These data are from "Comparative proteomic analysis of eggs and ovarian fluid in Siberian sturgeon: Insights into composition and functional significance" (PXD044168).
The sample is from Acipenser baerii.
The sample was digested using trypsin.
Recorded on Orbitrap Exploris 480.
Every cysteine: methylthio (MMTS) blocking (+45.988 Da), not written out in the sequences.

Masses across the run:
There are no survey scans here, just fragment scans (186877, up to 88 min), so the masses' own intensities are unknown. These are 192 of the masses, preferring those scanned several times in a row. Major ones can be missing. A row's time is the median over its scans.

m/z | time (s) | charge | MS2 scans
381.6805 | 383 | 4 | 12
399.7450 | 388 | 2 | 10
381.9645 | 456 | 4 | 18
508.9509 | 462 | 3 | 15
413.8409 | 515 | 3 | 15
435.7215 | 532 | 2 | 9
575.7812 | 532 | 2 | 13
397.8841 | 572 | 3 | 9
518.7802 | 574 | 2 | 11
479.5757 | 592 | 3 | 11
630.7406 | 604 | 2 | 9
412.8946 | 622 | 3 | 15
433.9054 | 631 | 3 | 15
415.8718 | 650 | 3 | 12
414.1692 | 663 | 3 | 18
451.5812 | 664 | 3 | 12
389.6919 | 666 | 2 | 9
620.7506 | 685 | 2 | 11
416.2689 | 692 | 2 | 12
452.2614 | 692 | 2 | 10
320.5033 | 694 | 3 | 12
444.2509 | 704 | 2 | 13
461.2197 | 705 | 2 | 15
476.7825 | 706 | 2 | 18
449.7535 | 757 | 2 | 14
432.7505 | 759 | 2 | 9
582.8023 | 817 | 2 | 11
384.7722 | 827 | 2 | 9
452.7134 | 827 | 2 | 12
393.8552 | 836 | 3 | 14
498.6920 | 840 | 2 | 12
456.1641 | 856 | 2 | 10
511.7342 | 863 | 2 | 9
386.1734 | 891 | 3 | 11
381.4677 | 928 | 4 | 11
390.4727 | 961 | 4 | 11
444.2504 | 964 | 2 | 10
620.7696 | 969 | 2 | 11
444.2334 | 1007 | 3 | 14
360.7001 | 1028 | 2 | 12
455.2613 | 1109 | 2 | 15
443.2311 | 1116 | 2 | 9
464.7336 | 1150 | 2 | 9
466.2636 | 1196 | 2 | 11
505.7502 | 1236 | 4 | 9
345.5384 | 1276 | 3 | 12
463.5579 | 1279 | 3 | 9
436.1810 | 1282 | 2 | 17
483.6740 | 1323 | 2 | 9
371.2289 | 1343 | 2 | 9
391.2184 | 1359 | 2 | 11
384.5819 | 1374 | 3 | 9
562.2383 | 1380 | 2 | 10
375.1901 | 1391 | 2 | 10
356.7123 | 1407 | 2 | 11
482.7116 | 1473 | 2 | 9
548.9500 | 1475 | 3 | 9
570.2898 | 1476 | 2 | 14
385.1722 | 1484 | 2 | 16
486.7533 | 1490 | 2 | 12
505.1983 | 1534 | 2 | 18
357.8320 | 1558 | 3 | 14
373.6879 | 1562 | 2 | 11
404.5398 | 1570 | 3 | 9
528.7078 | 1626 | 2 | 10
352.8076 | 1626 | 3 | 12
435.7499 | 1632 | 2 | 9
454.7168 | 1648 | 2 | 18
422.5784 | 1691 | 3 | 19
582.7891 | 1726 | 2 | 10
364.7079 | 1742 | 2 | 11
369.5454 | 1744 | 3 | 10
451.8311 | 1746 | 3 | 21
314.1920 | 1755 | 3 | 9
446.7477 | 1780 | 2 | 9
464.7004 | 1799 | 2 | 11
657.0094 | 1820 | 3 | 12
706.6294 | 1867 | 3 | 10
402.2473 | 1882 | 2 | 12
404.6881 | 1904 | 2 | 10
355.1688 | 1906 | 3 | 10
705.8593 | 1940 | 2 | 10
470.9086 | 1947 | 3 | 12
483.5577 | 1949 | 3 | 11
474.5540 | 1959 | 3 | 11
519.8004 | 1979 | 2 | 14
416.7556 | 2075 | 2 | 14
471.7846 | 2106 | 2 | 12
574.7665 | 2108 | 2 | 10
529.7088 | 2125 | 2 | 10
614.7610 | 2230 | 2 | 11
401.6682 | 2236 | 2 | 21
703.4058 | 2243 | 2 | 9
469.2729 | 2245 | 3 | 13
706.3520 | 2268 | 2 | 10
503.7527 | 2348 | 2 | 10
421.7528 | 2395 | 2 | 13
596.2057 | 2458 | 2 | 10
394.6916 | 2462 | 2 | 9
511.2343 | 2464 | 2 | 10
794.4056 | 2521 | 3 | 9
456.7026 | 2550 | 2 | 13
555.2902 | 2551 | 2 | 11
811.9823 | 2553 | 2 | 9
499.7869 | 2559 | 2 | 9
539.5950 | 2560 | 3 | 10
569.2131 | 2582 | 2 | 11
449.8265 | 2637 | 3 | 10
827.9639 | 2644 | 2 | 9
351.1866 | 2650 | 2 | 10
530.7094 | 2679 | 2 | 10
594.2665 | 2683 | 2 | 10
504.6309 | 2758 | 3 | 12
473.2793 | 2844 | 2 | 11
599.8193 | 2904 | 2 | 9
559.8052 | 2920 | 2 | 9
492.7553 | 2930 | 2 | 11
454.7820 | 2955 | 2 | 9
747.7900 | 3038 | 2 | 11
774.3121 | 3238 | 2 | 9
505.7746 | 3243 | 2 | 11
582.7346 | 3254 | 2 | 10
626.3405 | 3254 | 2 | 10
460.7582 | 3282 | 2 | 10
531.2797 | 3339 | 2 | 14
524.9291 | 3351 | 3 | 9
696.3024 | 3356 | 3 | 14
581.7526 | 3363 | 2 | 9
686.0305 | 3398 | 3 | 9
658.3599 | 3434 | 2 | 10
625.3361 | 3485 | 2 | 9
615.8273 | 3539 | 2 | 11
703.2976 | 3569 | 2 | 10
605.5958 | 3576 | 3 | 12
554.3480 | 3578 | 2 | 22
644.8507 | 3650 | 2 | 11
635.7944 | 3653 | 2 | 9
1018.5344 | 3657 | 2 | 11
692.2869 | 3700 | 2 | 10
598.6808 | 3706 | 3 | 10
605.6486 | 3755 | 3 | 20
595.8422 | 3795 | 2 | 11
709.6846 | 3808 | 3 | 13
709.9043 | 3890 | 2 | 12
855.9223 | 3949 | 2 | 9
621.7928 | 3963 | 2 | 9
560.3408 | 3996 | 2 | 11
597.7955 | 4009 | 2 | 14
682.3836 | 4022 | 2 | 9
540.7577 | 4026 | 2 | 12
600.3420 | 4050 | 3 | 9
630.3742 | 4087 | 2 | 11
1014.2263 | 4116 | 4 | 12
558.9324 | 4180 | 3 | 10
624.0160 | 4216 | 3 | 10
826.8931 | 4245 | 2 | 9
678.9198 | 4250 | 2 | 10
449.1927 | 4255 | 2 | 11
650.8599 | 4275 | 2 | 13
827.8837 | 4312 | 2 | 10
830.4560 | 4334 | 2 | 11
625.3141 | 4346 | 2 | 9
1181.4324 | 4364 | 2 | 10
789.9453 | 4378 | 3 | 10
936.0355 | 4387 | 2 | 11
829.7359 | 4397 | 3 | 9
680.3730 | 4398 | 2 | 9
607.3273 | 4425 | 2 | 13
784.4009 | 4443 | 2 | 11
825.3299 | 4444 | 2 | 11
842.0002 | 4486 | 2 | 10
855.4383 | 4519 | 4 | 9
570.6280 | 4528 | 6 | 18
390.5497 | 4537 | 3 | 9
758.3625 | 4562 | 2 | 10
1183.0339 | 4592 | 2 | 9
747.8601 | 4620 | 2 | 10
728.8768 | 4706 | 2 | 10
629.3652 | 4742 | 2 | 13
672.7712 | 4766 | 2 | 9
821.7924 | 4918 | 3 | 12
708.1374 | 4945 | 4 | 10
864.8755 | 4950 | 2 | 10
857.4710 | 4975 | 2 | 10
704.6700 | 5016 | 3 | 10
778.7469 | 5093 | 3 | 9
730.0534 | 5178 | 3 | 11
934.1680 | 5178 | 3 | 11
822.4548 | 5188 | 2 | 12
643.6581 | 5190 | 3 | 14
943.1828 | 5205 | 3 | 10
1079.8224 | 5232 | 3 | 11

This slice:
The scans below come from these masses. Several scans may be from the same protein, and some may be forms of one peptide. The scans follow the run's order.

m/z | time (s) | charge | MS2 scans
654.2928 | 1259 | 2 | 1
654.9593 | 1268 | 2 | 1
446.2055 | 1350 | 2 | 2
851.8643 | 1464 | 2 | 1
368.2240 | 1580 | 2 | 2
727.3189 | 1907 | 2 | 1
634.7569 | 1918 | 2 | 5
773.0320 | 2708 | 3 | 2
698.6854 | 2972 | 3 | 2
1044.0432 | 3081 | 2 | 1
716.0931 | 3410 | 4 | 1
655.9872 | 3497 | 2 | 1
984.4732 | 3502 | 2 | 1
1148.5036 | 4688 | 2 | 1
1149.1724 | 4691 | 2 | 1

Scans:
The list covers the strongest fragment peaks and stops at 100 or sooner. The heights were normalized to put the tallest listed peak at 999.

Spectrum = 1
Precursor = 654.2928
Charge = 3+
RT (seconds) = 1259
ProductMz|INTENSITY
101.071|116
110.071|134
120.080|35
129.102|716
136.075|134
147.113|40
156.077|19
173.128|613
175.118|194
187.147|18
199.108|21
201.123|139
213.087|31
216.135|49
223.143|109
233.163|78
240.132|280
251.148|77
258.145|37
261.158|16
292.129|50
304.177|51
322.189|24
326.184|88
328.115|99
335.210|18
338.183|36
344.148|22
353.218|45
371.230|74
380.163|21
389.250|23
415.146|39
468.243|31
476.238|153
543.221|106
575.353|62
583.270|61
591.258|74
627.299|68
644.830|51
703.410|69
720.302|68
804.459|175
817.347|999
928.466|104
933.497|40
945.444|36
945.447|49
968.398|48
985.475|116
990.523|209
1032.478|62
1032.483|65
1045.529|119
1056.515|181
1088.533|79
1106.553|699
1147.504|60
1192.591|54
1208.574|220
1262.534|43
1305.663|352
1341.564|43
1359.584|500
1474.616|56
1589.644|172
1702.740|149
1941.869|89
Call: EKIDDPDDSKPEDWDR picked at isotope +1 - confident
Source protein: a variant or close relative of Calreticulin (EOD39_7795, A0A444U5Q0, Acipenser ruthenus)
Labelled peaks:
mz,ion
175.118,y1
591.258,y4
720.302,y5
817.347,y6
945.444,y7
1032.478,y8
1147.504,y9
1262.534,y10
1359.584,y11
1474.616,y12
1589.644,y13
1702.740,y14
258.145,b2
371.230,b3
1341.564,y11-H2O
240.132,b2-H2O
353.218,b3-H2O
468.243,b4-H2O
583.270,b5-H2O
328.115,internal DDP
344.148,internal IDD
415.146,internal PDDS

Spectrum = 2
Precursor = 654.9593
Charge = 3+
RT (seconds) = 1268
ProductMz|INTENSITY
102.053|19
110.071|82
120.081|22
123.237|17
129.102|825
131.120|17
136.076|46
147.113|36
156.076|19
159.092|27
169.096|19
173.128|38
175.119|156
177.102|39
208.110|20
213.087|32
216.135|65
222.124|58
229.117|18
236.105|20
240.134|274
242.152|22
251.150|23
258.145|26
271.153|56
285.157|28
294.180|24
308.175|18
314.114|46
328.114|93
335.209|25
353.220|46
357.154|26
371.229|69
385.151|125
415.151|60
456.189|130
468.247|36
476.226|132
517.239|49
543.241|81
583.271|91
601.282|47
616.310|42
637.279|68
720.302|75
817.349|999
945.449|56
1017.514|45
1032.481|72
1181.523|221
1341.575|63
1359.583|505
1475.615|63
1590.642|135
Call: EKIDDPDDSKPEDWDR picked at isotope +3 - confident
Source protein: a variant or close relative of Calreticulin (EOD39_7795, A0A444U5Q0, Acipenser ruthenus)
Labelled peaks:
mz,ion
175.119,y1
476.226,y3
720.302,y5
817.349,y6
945.449,y7
1032.481,y8
1359.583,y11
258.145,b2
371.229,b3
601.282,b5
1341.575,y11-H2O
240.134,b2-H2O
353.220,b3-H2O
468.247,b4-H2O
583.271,b5-H2O
456.189,b8-NH3++
102.053,a1
213.087,internal DP
216.135,internal SK
229.117,internal ID
328.114,internal DDP
543.241,internal PDDSK
159.092,immonium W

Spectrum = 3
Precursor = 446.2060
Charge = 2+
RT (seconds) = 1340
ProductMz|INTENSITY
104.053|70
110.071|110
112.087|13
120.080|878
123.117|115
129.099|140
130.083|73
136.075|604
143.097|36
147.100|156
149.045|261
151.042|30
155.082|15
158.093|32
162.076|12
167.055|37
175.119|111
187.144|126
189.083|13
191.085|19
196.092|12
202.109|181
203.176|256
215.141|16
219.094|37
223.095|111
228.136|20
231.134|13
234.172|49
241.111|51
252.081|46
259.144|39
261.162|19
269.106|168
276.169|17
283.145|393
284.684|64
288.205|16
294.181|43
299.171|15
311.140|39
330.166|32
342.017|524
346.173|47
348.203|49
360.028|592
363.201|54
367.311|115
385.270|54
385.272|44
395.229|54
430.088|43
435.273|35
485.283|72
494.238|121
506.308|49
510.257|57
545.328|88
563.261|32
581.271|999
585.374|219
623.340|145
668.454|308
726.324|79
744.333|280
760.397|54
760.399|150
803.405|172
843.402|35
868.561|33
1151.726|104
Call: FYSMSTR - confident
Source protein: Calreticulin (EOD39_7795, A0A444U5Q0, Acipenser ruthenus)
Labelled peaks:
mz,ion
175.119,y1
276.169,y2
363.201,y3
494.238,y4
581.271,y5
744.333,y6
311.140,b2
158.093,y1-NH3
259.144,y2-NH3
346.173,y3-NH3
563.261,y5-H2O
726.324,y6-H2O
283.145,a2
104.053,immonium M
112.087,immonium R-NH3
120.080,immonium F
136.075,immonium Y

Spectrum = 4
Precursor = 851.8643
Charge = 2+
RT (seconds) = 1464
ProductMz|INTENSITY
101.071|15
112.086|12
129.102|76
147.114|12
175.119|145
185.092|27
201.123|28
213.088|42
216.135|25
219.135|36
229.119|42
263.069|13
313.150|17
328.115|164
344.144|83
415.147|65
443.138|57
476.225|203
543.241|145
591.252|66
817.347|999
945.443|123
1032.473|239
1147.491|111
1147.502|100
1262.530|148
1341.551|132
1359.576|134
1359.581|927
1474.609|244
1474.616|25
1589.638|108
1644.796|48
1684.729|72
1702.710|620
Call: IDDPDDSKPEDWDR - confident
Source protein: a variant or close relative of Calreticulin (EOD39_7795, A0A444U5Q0, Acipenser ruthenus)
Labelled peaks:
mz,ion
175.119,y1
476.225,y3
591.252,y4
817.347,y6
945.443,y7
1032.473,y8
1147.502,y9
1262.530,y10
1359.581,y11
1474.609,y12
1589.638,y13
229.119,b2
344.144,b3
201.123,a2
1702.710,precursor
185.092,internal DP-CO
213.088,internal DP
216.135,internal SK
328.115,internal DDP
415.147,internal PDDS
443.138,internal DDPD
543.241,internal PDDSK
112.086,immonium R-NH3

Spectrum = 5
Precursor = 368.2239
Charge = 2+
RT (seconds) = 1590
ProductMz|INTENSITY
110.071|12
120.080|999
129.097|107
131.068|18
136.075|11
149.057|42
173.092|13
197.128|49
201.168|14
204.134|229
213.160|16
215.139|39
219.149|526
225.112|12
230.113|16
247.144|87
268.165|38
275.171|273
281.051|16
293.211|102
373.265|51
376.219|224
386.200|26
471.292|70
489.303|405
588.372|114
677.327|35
Call: FVLTAGK - confident
Source protein: Calreticulin (EOD39_7795, A0A444U5Q0, Acipenser ruthenus)
Labelled peaks:
mz,ion
204.134,y2
275.171,y3
376.219,y4
489.303,y5
588.372,y6
247.144,b2
471.292,y5-H2O
219.149,a2
173.092,internal TA
197.128,internal LT-H2O
213.160,internal VL
215.139,internal LT
230.113,internal TAG
120.080,immonium F

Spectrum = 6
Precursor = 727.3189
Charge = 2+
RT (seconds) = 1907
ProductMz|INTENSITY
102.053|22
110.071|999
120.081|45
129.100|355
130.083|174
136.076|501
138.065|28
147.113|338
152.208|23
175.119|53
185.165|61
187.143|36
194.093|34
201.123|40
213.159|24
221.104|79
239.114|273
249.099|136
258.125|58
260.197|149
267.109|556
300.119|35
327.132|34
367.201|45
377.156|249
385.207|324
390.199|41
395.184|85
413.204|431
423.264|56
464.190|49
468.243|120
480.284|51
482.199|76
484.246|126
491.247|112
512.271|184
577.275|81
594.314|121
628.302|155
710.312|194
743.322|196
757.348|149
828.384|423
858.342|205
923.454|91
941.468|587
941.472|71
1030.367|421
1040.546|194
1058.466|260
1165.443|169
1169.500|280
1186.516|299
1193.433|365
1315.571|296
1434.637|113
Call: HEQSIDCGGGYIK picked at isotope +1 - confident
Source protein: Calreticulin (EOD39_7795, A0A444U5Q0, Acipenser ruthenus)
Labelled peaks:
mz,ion
147.113,y1
260.197,y2
423.264,y3
480.284,y4
594.314,y6
743.322,y7
858.342,y8
1058.466,y10
1186.516,y11
1315.571,y12
267.109,b2
482.199,b4
710.312,b6
1030.367,b10
1193.433,b11
1169.500,y11-NH3
249.099,b2-H2O
377.156,b3-H2O
464.190,b4-H2O
577.275,b5-H2O
239.114,a2
1165.443,a11
201.123,internal SI
110.071,immonium H
136.076,immonium Y

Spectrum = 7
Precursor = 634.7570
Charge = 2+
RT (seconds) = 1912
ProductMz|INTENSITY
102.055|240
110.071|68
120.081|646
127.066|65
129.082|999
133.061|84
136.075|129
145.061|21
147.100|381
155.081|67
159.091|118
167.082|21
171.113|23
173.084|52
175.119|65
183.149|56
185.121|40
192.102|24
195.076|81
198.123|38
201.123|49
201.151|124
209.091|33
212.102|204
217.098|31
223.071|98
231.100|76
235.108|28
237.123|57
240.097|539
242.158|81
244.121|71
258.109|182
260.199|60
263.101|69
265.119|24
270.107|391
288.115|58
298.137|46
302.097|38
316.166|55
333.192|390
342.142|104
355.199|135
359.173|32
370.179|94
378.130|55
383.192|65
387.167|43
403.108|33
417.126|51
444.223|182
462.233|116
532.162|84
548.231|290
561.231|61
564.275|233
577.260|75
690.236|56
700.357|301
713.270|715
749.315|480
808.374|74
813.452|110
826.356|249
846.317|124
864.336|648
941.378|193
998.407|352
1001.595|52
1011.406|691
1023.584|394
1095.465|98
Call: EQFDDGDEWK - confident
Source protein: Calreticulin (EOD39_7795, A0A444U5Q0, Acipenser ruthenus)
Labelled peaks:
mz,ion
333.192,y2
462.233,y3
577.260,y4
749.315,y6
864.336,y7
1011.406,y8
258.109,b2
316.166,y2-NH3
444.223,y3-H2O
846.317,y7-H2O
561.231,y9-H2O++
240.097,b2-H2O
387.167,b3-H2O
102.055,a1
302.097,internal GDE
378.130,internal FDD
403.108,internal DDGD
417.126,internal DGDE
120.081,immonium F
159.091,immonium W

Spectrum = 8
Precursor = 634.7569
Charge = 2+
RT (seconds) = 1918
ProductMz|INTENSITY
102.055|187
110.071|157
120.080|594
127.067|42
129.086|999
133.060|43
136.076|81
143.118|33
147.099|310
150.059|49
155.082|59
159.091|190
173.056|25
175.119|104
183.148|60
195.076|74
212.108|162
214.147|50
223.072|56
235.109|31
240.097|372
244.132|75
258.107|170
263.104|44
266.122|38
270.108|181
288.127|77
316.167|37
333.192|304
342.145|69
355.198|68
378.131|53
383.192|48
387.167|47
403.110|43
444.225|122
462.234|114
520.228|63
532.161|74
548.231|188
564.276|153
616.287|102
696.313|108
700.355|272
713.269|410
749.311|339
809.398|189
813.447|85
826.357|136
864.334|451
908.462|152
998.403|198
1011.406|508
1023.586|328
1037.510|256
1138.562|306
Same precursor as scan 7 and at about the same time. Recurring here: scan 7's b2, y2, y3, y6, y7 and y8.
Call: EQFDDGDEWK - confident
Source protein: Calreticulin (EOD39_7795, A0A444U5Q0, Acipenser ruthenus)
Labelled peaks:
mz,ion
333.192,y2
462.234,y3
749.311,y6
864.334,y7
1011.406,y8
258.107,b2
316.167,y2-NH3
444.225,y3-H2O
240.097,b2-H2O
387.167,b3-H2O
102.055,a1
378.131,internal FDD
403.110,internal DDGD
120.080,immonium F
159.091,immonium W

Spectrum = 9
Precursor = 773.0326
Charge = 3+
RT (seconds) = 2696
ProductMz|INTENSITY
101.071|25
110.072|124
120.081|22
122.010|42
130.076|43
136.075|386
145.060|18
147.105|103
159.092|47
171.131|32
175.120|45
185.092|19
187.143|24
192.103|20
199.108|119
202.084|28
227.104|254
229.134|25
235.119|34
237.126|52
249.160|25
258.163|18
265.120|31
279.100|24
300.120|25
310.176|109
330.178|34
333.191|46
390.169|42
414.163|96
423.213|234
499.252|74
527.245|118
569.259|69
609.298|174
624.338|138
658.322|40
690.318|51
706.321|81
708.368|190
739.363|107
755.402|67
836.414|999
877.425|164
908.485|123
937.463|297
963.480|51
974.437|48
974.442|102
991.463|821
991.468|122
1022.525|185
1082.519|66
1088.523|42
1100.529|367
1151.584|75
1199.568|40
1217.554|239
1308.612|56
Call: WVHPEIDNPEYTPDSNIYK - confident
Source protein: a variant or close relative of Calreticulin (EOD39_7795, A0A444U5Q0, Acipenser ruthenus)
Labelled peaks:
mz,ion
310.176,y2
624.338,y5
739.363,y6
836.414,y7
937.463,y8
1100.529,y9
423.213,b3
877.425,b7
991.463,b8
1088.523,b9
1217.554,b10
1082.519,y9-H2O
1308.612,y11-H2O
974.437,b8-NH3
258.163,a2
199.108,internal TP
202.084,internal SN
227.104,internal PE
235.119,internal HP
237.126,internal YT-CO
265.120,internal YT
300.120,internal PDS
390.169,internal PEY
414.163,internal PDSN
527.245,internal PDSNI
569.259,internal PEIDN
110.072,immonium H
136.075,immonium Y
159.092,immonium W

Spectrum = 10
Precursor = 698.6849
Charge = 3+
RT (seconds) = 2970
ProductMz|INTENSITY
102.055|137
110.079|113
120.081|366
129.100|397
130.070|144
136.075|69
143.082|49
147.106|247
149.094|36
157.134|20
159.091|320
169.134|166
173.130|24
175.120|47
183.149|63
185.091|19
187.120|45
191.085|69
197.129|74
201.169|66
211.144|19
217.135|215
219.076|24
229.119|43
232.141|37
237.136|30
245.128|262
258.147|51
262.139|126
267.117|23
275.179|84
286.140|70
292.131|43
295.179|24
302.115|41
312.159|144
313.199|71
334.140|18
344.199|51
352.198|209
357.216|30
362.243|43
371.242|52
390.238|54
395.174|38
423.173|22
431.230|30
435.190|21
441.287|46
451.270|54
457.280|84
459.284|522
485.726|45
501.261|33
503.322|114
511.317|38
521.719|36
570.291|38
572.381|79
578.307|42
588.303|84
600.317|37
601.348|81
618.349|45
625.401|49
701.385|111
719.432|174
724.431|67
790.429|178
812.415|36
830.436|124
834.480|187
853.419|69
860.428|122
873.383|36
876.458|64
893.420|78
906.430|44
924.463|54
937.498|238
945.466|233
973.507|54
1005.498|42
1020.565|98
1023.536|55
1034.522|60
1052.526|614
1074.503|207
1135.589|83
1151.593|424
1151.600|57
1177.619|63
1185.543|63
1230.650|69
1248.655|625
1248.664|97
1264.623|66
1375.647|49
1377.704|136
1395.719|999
Call: KVESGSLEEDWDFLPSKK - confident
Source protein: Calreticulin (EOD39_7795, A0A444U5Q0, Acipenser ruthenus)
Labelled peaks:
mz,ion
362.243,y3
572.381,y5
834.480,y7
1020.565,y8
1135.589,y9
1264.623,y10
357.216,b3
501.261,b5
588.303,b6
701.385,b7
830.436,b8
1074.503,b10
441.287,y4-H2O
1375.647,y11-H2O
860.428,y15-H2O++
211.144,b2-NH3
570.291,b6-H2O
286.140,b6-NH3++
812.415,b8-H2O
258.147,internal GSL
102.055,immonium E
120.081,immonium F
159.091,immonium W

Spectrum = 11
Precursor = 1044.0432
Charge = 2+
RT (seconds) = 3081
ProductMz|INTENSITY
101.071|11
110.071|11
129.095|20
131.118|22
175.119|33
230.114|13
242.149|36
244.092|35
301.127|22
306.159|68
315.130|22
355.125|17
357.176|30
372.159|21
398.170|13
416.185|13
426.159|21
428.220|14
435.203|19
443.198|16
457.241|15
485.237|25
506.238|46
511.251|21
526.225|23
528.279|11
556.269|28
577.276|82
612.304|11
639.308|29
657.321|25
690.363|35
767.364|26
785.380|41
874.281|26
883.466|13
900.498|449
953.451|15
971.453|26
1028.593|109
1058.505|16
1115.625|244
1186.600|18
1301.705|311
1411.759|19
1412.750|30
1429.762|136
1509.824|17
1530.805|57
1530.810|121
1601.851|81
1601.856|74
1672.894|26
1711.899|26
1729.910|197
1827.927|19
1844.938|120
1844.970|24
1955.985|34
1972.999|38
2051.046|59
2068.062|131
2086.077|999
Call: no reliable match
Some peaks fit a peptide that may have been co-isolated: LQDGAATQWSKPLLAAEMR, 2+, precursor 1043.54. Ions: y1 175.119, b2 242.149, y2 306.159, b3 357.176, y3 435.203, b5 485.237, y4 506.238, b6 556.269, y5 577.276, b7 657.321, y6 690.363, b8 785.380, y8 900.498, b9 971.453, y9 1028.593, y10 1115.625, y11 1301.705, y12 1429.762, y13 1530.810, y14 1601.851, y15 1672.894, y16 1729.910, y17 1844.938, y18 1972.999

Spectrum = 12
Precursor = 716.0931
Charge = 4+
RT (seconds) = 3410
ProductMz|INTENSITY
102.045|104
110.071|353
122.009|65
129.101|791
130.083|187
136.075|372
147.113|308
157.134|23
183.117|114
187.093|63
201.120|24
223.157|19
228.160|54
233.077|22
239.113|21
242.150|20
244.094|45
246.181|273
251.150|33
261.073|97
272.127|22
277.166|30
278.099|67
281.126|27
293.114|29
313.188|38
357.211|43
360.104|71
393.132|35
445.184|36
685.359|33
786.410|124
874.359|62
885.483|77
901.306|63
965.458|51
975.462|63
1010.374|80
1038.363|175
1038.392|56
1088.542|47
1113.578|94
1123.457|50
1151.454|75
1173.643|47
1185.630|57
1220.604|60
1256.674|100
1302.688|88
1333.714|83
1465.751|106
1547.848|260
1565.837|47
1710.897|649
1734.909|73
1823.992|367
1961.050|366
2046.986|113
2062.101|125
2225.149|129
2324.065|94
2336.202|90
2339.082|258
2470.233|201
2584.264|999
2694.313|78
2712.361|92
Call: CKDDEYTHLYTLIVRPDNTYEVK - confident
Source protein: Calreticulin (EOD39_7795, A0A444U5Q0, Acipenser ruthenus)
Labelled peaks:
mz,ion
147.113,y1
246.181,y2
965.458,y8
1333.714,y11
1547.848,y13
1710.897,y14
1823.992,y15
1961.050,y16
2062.101,y17
2225.149,y18
2584.264,y21
2712.361,y22
278.099,b2
393.132,b3
901.306,b7
1038.363,b8
1151.454,b9
2324.065,b19
129.101,y1-H2O
357.211,y3-H2O
2336.202,y19-H2O
2694.313,y22-H2O
261.073,b2-NH3
122.009,a1
1010.374,a8
1123.457,a9
223.157,internal HL-CO
239.113,internal TH
251.150,internal HL
293.114,internal EY
360.104,internal DDE
110.071,immonium H
136.075,immonium Y

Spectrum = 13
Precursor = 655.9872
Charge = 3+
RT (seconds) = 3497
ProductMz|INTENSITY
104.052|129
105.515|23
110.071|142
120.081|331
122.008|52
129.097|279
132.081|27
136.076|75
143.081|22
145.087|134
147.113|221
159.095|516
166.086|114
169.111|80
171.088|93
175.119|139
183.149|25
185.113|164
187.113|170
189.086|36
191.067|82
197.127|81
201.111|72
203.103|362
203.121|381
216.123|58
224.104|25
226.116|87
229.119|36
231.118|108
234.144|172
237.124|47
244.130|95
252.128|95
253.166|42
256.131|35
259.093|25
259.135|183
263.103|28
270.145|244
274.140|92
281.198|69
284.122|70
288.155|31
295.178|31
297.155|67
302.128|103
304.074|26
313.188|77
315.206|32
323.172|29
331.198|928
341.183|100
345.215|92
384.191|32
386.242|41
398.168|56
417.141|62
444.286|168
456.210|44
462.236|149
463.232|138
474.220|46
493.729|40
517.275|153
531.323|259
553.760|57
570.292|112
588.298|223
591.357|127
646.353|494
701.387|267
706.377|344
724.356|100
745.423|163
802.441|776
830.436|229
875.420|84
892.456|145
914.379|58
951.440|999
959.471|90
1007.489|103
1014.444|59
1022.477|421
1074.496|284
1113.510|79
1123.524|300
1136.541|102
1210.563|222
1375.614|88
Compared with scan 10, this peptide measures about 128.09 Da lighter. Recurring here: that scan's b6, b7, b8 and b10. Shifted by that mass: that scan's y3 to 234.144 (y2 here), y5 to 444.286 (y4 here), y7 to 706.377 (y6 here), y8 to 892.456 (y7 here), y9 to 1007.489 (y8 here).
Call: KVESGSLEEDWDFLPSK - confident
Source protein: Calreticulin (EOD39_7795, A0A444U5Q0, Acipenser ruthenus)
Labelled peaks:
mz,ion
147.113,y1
234.144,y2
331.198,y3
444.286,y4
591.357,y5
706.377,y6
892.456,y7
1007.489,y8
1136.541,y9
588.298,b6
701.387,b7
830.436,b8
959.471,b9
1074.496,b10
1375.614,b12
313.188,y3-H2O
875.420,y7-NH3
570.292,b6-H2O
417.141,internal DWD
120.081,immonium F

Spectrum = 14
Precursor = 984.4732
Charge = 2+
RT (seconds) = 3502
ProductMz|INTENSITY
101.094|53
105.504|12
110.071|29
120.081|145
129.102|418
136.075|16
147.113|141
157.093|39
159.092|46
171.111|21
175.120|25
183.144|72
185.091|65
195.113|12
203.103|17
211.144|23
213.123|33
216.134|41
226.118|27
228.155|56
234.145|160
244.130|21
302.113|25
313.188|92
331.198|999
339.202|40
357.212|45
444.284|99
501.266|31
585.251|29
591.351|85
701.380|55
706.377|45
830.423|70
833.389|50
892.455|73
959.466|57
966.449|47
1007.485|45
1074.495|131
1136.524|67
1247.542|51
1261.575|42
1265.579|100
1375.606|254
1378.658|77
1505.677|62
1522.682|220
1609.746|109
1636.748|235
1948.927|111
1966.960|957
Call: KVESGSLEEDWDFLPSK picked at isotope +2 - confident
Source protein: Calreticulin (EOD39_7795, A0A444U5Q0, Acipenser ruthenus)
Labelled peaks:
mz,ion
147.113,y1
234.145,y2
331.198,y3
444.284,y4
591.351,y5
706.377,y6
892.455,y7
1007.485,y8
1136.524,y9
1265.579,y10
1378.658,y11
1609.746,y14
357.212,b3
501.266,b5
701.380,b7
830.423,b8
959.466,b9
1074.495,b10
1375.606,b12
1522.682,b13
129.102,y1-H2O
216.134,y2-H2O
313.188,y3-H2O
1247.542,y10-H2O
1505.677,y13-NH3
211.144,b2-NH3
339.202,b3-H2O
185.091,internal PS
302.113,internal DW
120.081,immonium F
159.092,immonium W

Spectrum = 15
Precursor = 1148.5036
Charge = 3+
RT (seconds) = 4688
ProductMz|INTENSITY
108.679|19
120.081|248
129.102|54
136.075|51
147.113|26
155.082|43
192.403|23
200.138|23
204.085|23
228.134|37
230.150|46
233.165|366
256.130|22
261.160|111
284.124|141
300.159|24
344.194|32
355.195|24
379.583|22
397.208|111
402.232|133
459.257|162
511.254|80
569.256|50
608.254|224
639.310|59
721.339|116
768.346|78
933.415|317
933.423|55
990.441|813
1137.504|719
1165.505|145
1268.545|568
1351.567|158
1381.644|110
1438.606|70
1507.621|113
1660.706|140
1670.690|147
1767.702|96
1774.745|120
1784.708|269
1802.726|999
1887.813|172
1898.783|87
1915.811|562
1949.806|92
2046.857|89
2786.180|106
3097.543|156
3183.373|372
Call: LFPGELNQEEMHGESSYNIMFGPDICGPGTK - probable
Source protein: Calreticulin (EOD39_7795, A0A444U5Q0, Acipenser ruthenus)
Labelled peaks:
mz,ion
147.113,y1
402.232,y4
459.257,y5
608.254,y6
721.339,y7
933.415,y9
990.441,y10
1137.504,y11
569.256,y11++
1268.545,y12
1381.644,y13
3183.373,y29
261.160,b2
129.102,y1-H2O
230.150,y2-H2O
233.165,a2
155.082,internal PG
200.138,internal LN-CO
228.134,internal LN
256.130,internal PGT
284.124,internal PGE
300.159,internal GEL
397.208,internal PGEL
511.254,internal PGELN
639.310,internal PGELNQ
120.081,immonium F
136.075,immonium Y

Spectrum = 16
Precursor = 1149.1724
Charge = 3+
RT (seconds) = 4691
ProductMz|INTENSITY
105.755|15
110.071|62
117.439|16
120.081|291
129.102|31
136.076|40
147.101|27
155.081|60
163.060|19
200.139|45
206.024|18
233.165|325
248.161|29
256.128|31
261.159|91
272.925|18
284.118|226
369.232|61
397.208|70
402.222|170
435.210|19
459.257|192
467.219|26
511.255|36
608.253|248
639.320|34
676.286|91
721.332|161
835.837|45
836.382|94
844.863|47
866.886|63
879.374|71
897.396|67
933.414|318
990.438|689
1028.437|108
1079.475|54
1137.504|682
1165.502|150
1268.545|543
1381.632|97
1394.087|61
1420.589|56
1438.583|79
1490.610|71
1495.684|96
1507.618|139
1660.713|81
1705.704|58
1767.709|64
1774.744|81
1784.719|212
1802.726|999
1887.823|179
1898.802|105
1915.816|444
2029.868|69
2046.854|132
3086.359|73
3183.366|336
Call: LFPGELNQEEMHGESSYNIMFGPDICGPGTK picked at isotope +2 - probable
Source protein: Calreticulin (EOD39_7795, A0A444U5Q0, Acipenser ruthenus)
Labelled peaks:
mz,ion
248.161,y2
459.257,y5
608.253,y6
721.332,y7
933.414,y9
467.219,y9++
990.438,y10
1137.504,y11
1268.545,y12
1381.632,y13
1495.684,y14
1394.087,y25++
3086.359,y28
3183.366,y29
261.159,b2
129.102,y1-H2O
1079.475,b19-H2O++
233.165,a2
155.081,internal PG
256.128,internal PGT
397.208,internal PGEL
511.255,internal PGELN
110.071,immonium H
120.081,immonium F
136.076,immonium Y

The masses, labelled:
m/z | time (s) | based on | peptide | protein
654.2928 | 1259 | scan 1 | EKIDDPDDSKPEDWDR picked at isotope +1 | a variant or close relative of Calreticulin (A0A444U5Q0)
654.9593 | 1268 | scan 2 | EKIDDPDDSKPEDWDR picked at isotope +3 | a variant or close relative of Calreticulin (A0A444U5Q0)
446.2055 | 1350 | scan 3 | FYSMSTR | Calreticulin (A0A444U5Q0)
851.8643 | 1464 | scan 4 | IDDPDDSKPEDWDR | a variant or close relative of Calreticulin (A0A444U5Q0)
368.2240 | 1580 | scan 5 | FVLTAGK | Calreticulin (A0A444U5Q0)
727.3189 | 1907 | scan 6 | HEQSIDCGGGYIK picked at isotope +1 | Calreticulin (A0A444U5Q0)
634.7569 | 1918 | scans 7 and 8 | EQFDDGDEWK | Calreticulin (A0A444U5Q0)
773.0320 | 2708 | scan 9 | WVHPEIDNPEYTPDSNIYK | a variant or close relative of Calreticulin (A0A444U5Q0)
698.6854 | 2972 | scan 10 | KVESGSLEEDWDFLPSKK | Calreticulin (A0A444U5Q0)
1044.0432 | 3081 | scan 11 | not assigned | -
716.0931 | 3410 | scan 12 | CKDDEYTHLYTLIVRPDNTYEVK | Calreticulin (A0A444U5Q0)
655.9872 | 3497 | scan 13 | KVESGSLEEDWDFLPSK | Calreticulin (A0A444U5Q0)
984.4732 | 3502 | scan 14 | KVESGSLEEDWDFLPSK picked at isotope +2 | Calreticulin (A0A444U5Q0)
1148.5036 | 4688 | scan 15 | LFPGELNQEEMHGESSYNIMFGPDICGPGTK | Calreticulin (A0A444U5Q0)
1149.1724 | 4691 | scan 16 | LFPGELNQEEMHGESSYNIMFGPDICGPGTK picked at isotope +2 | Calreticulin (A0A444U5Q0)

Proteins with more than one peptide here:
- Scans 1, 2, 3, 4, 5, 6, 7, 8, 9, 10, 12, 13, 14, 15 and 16: 11 peptides of Calreticulin (EOD39_7795, A0A444U5Q0, Acipenser ruthenus) or of its close relatives.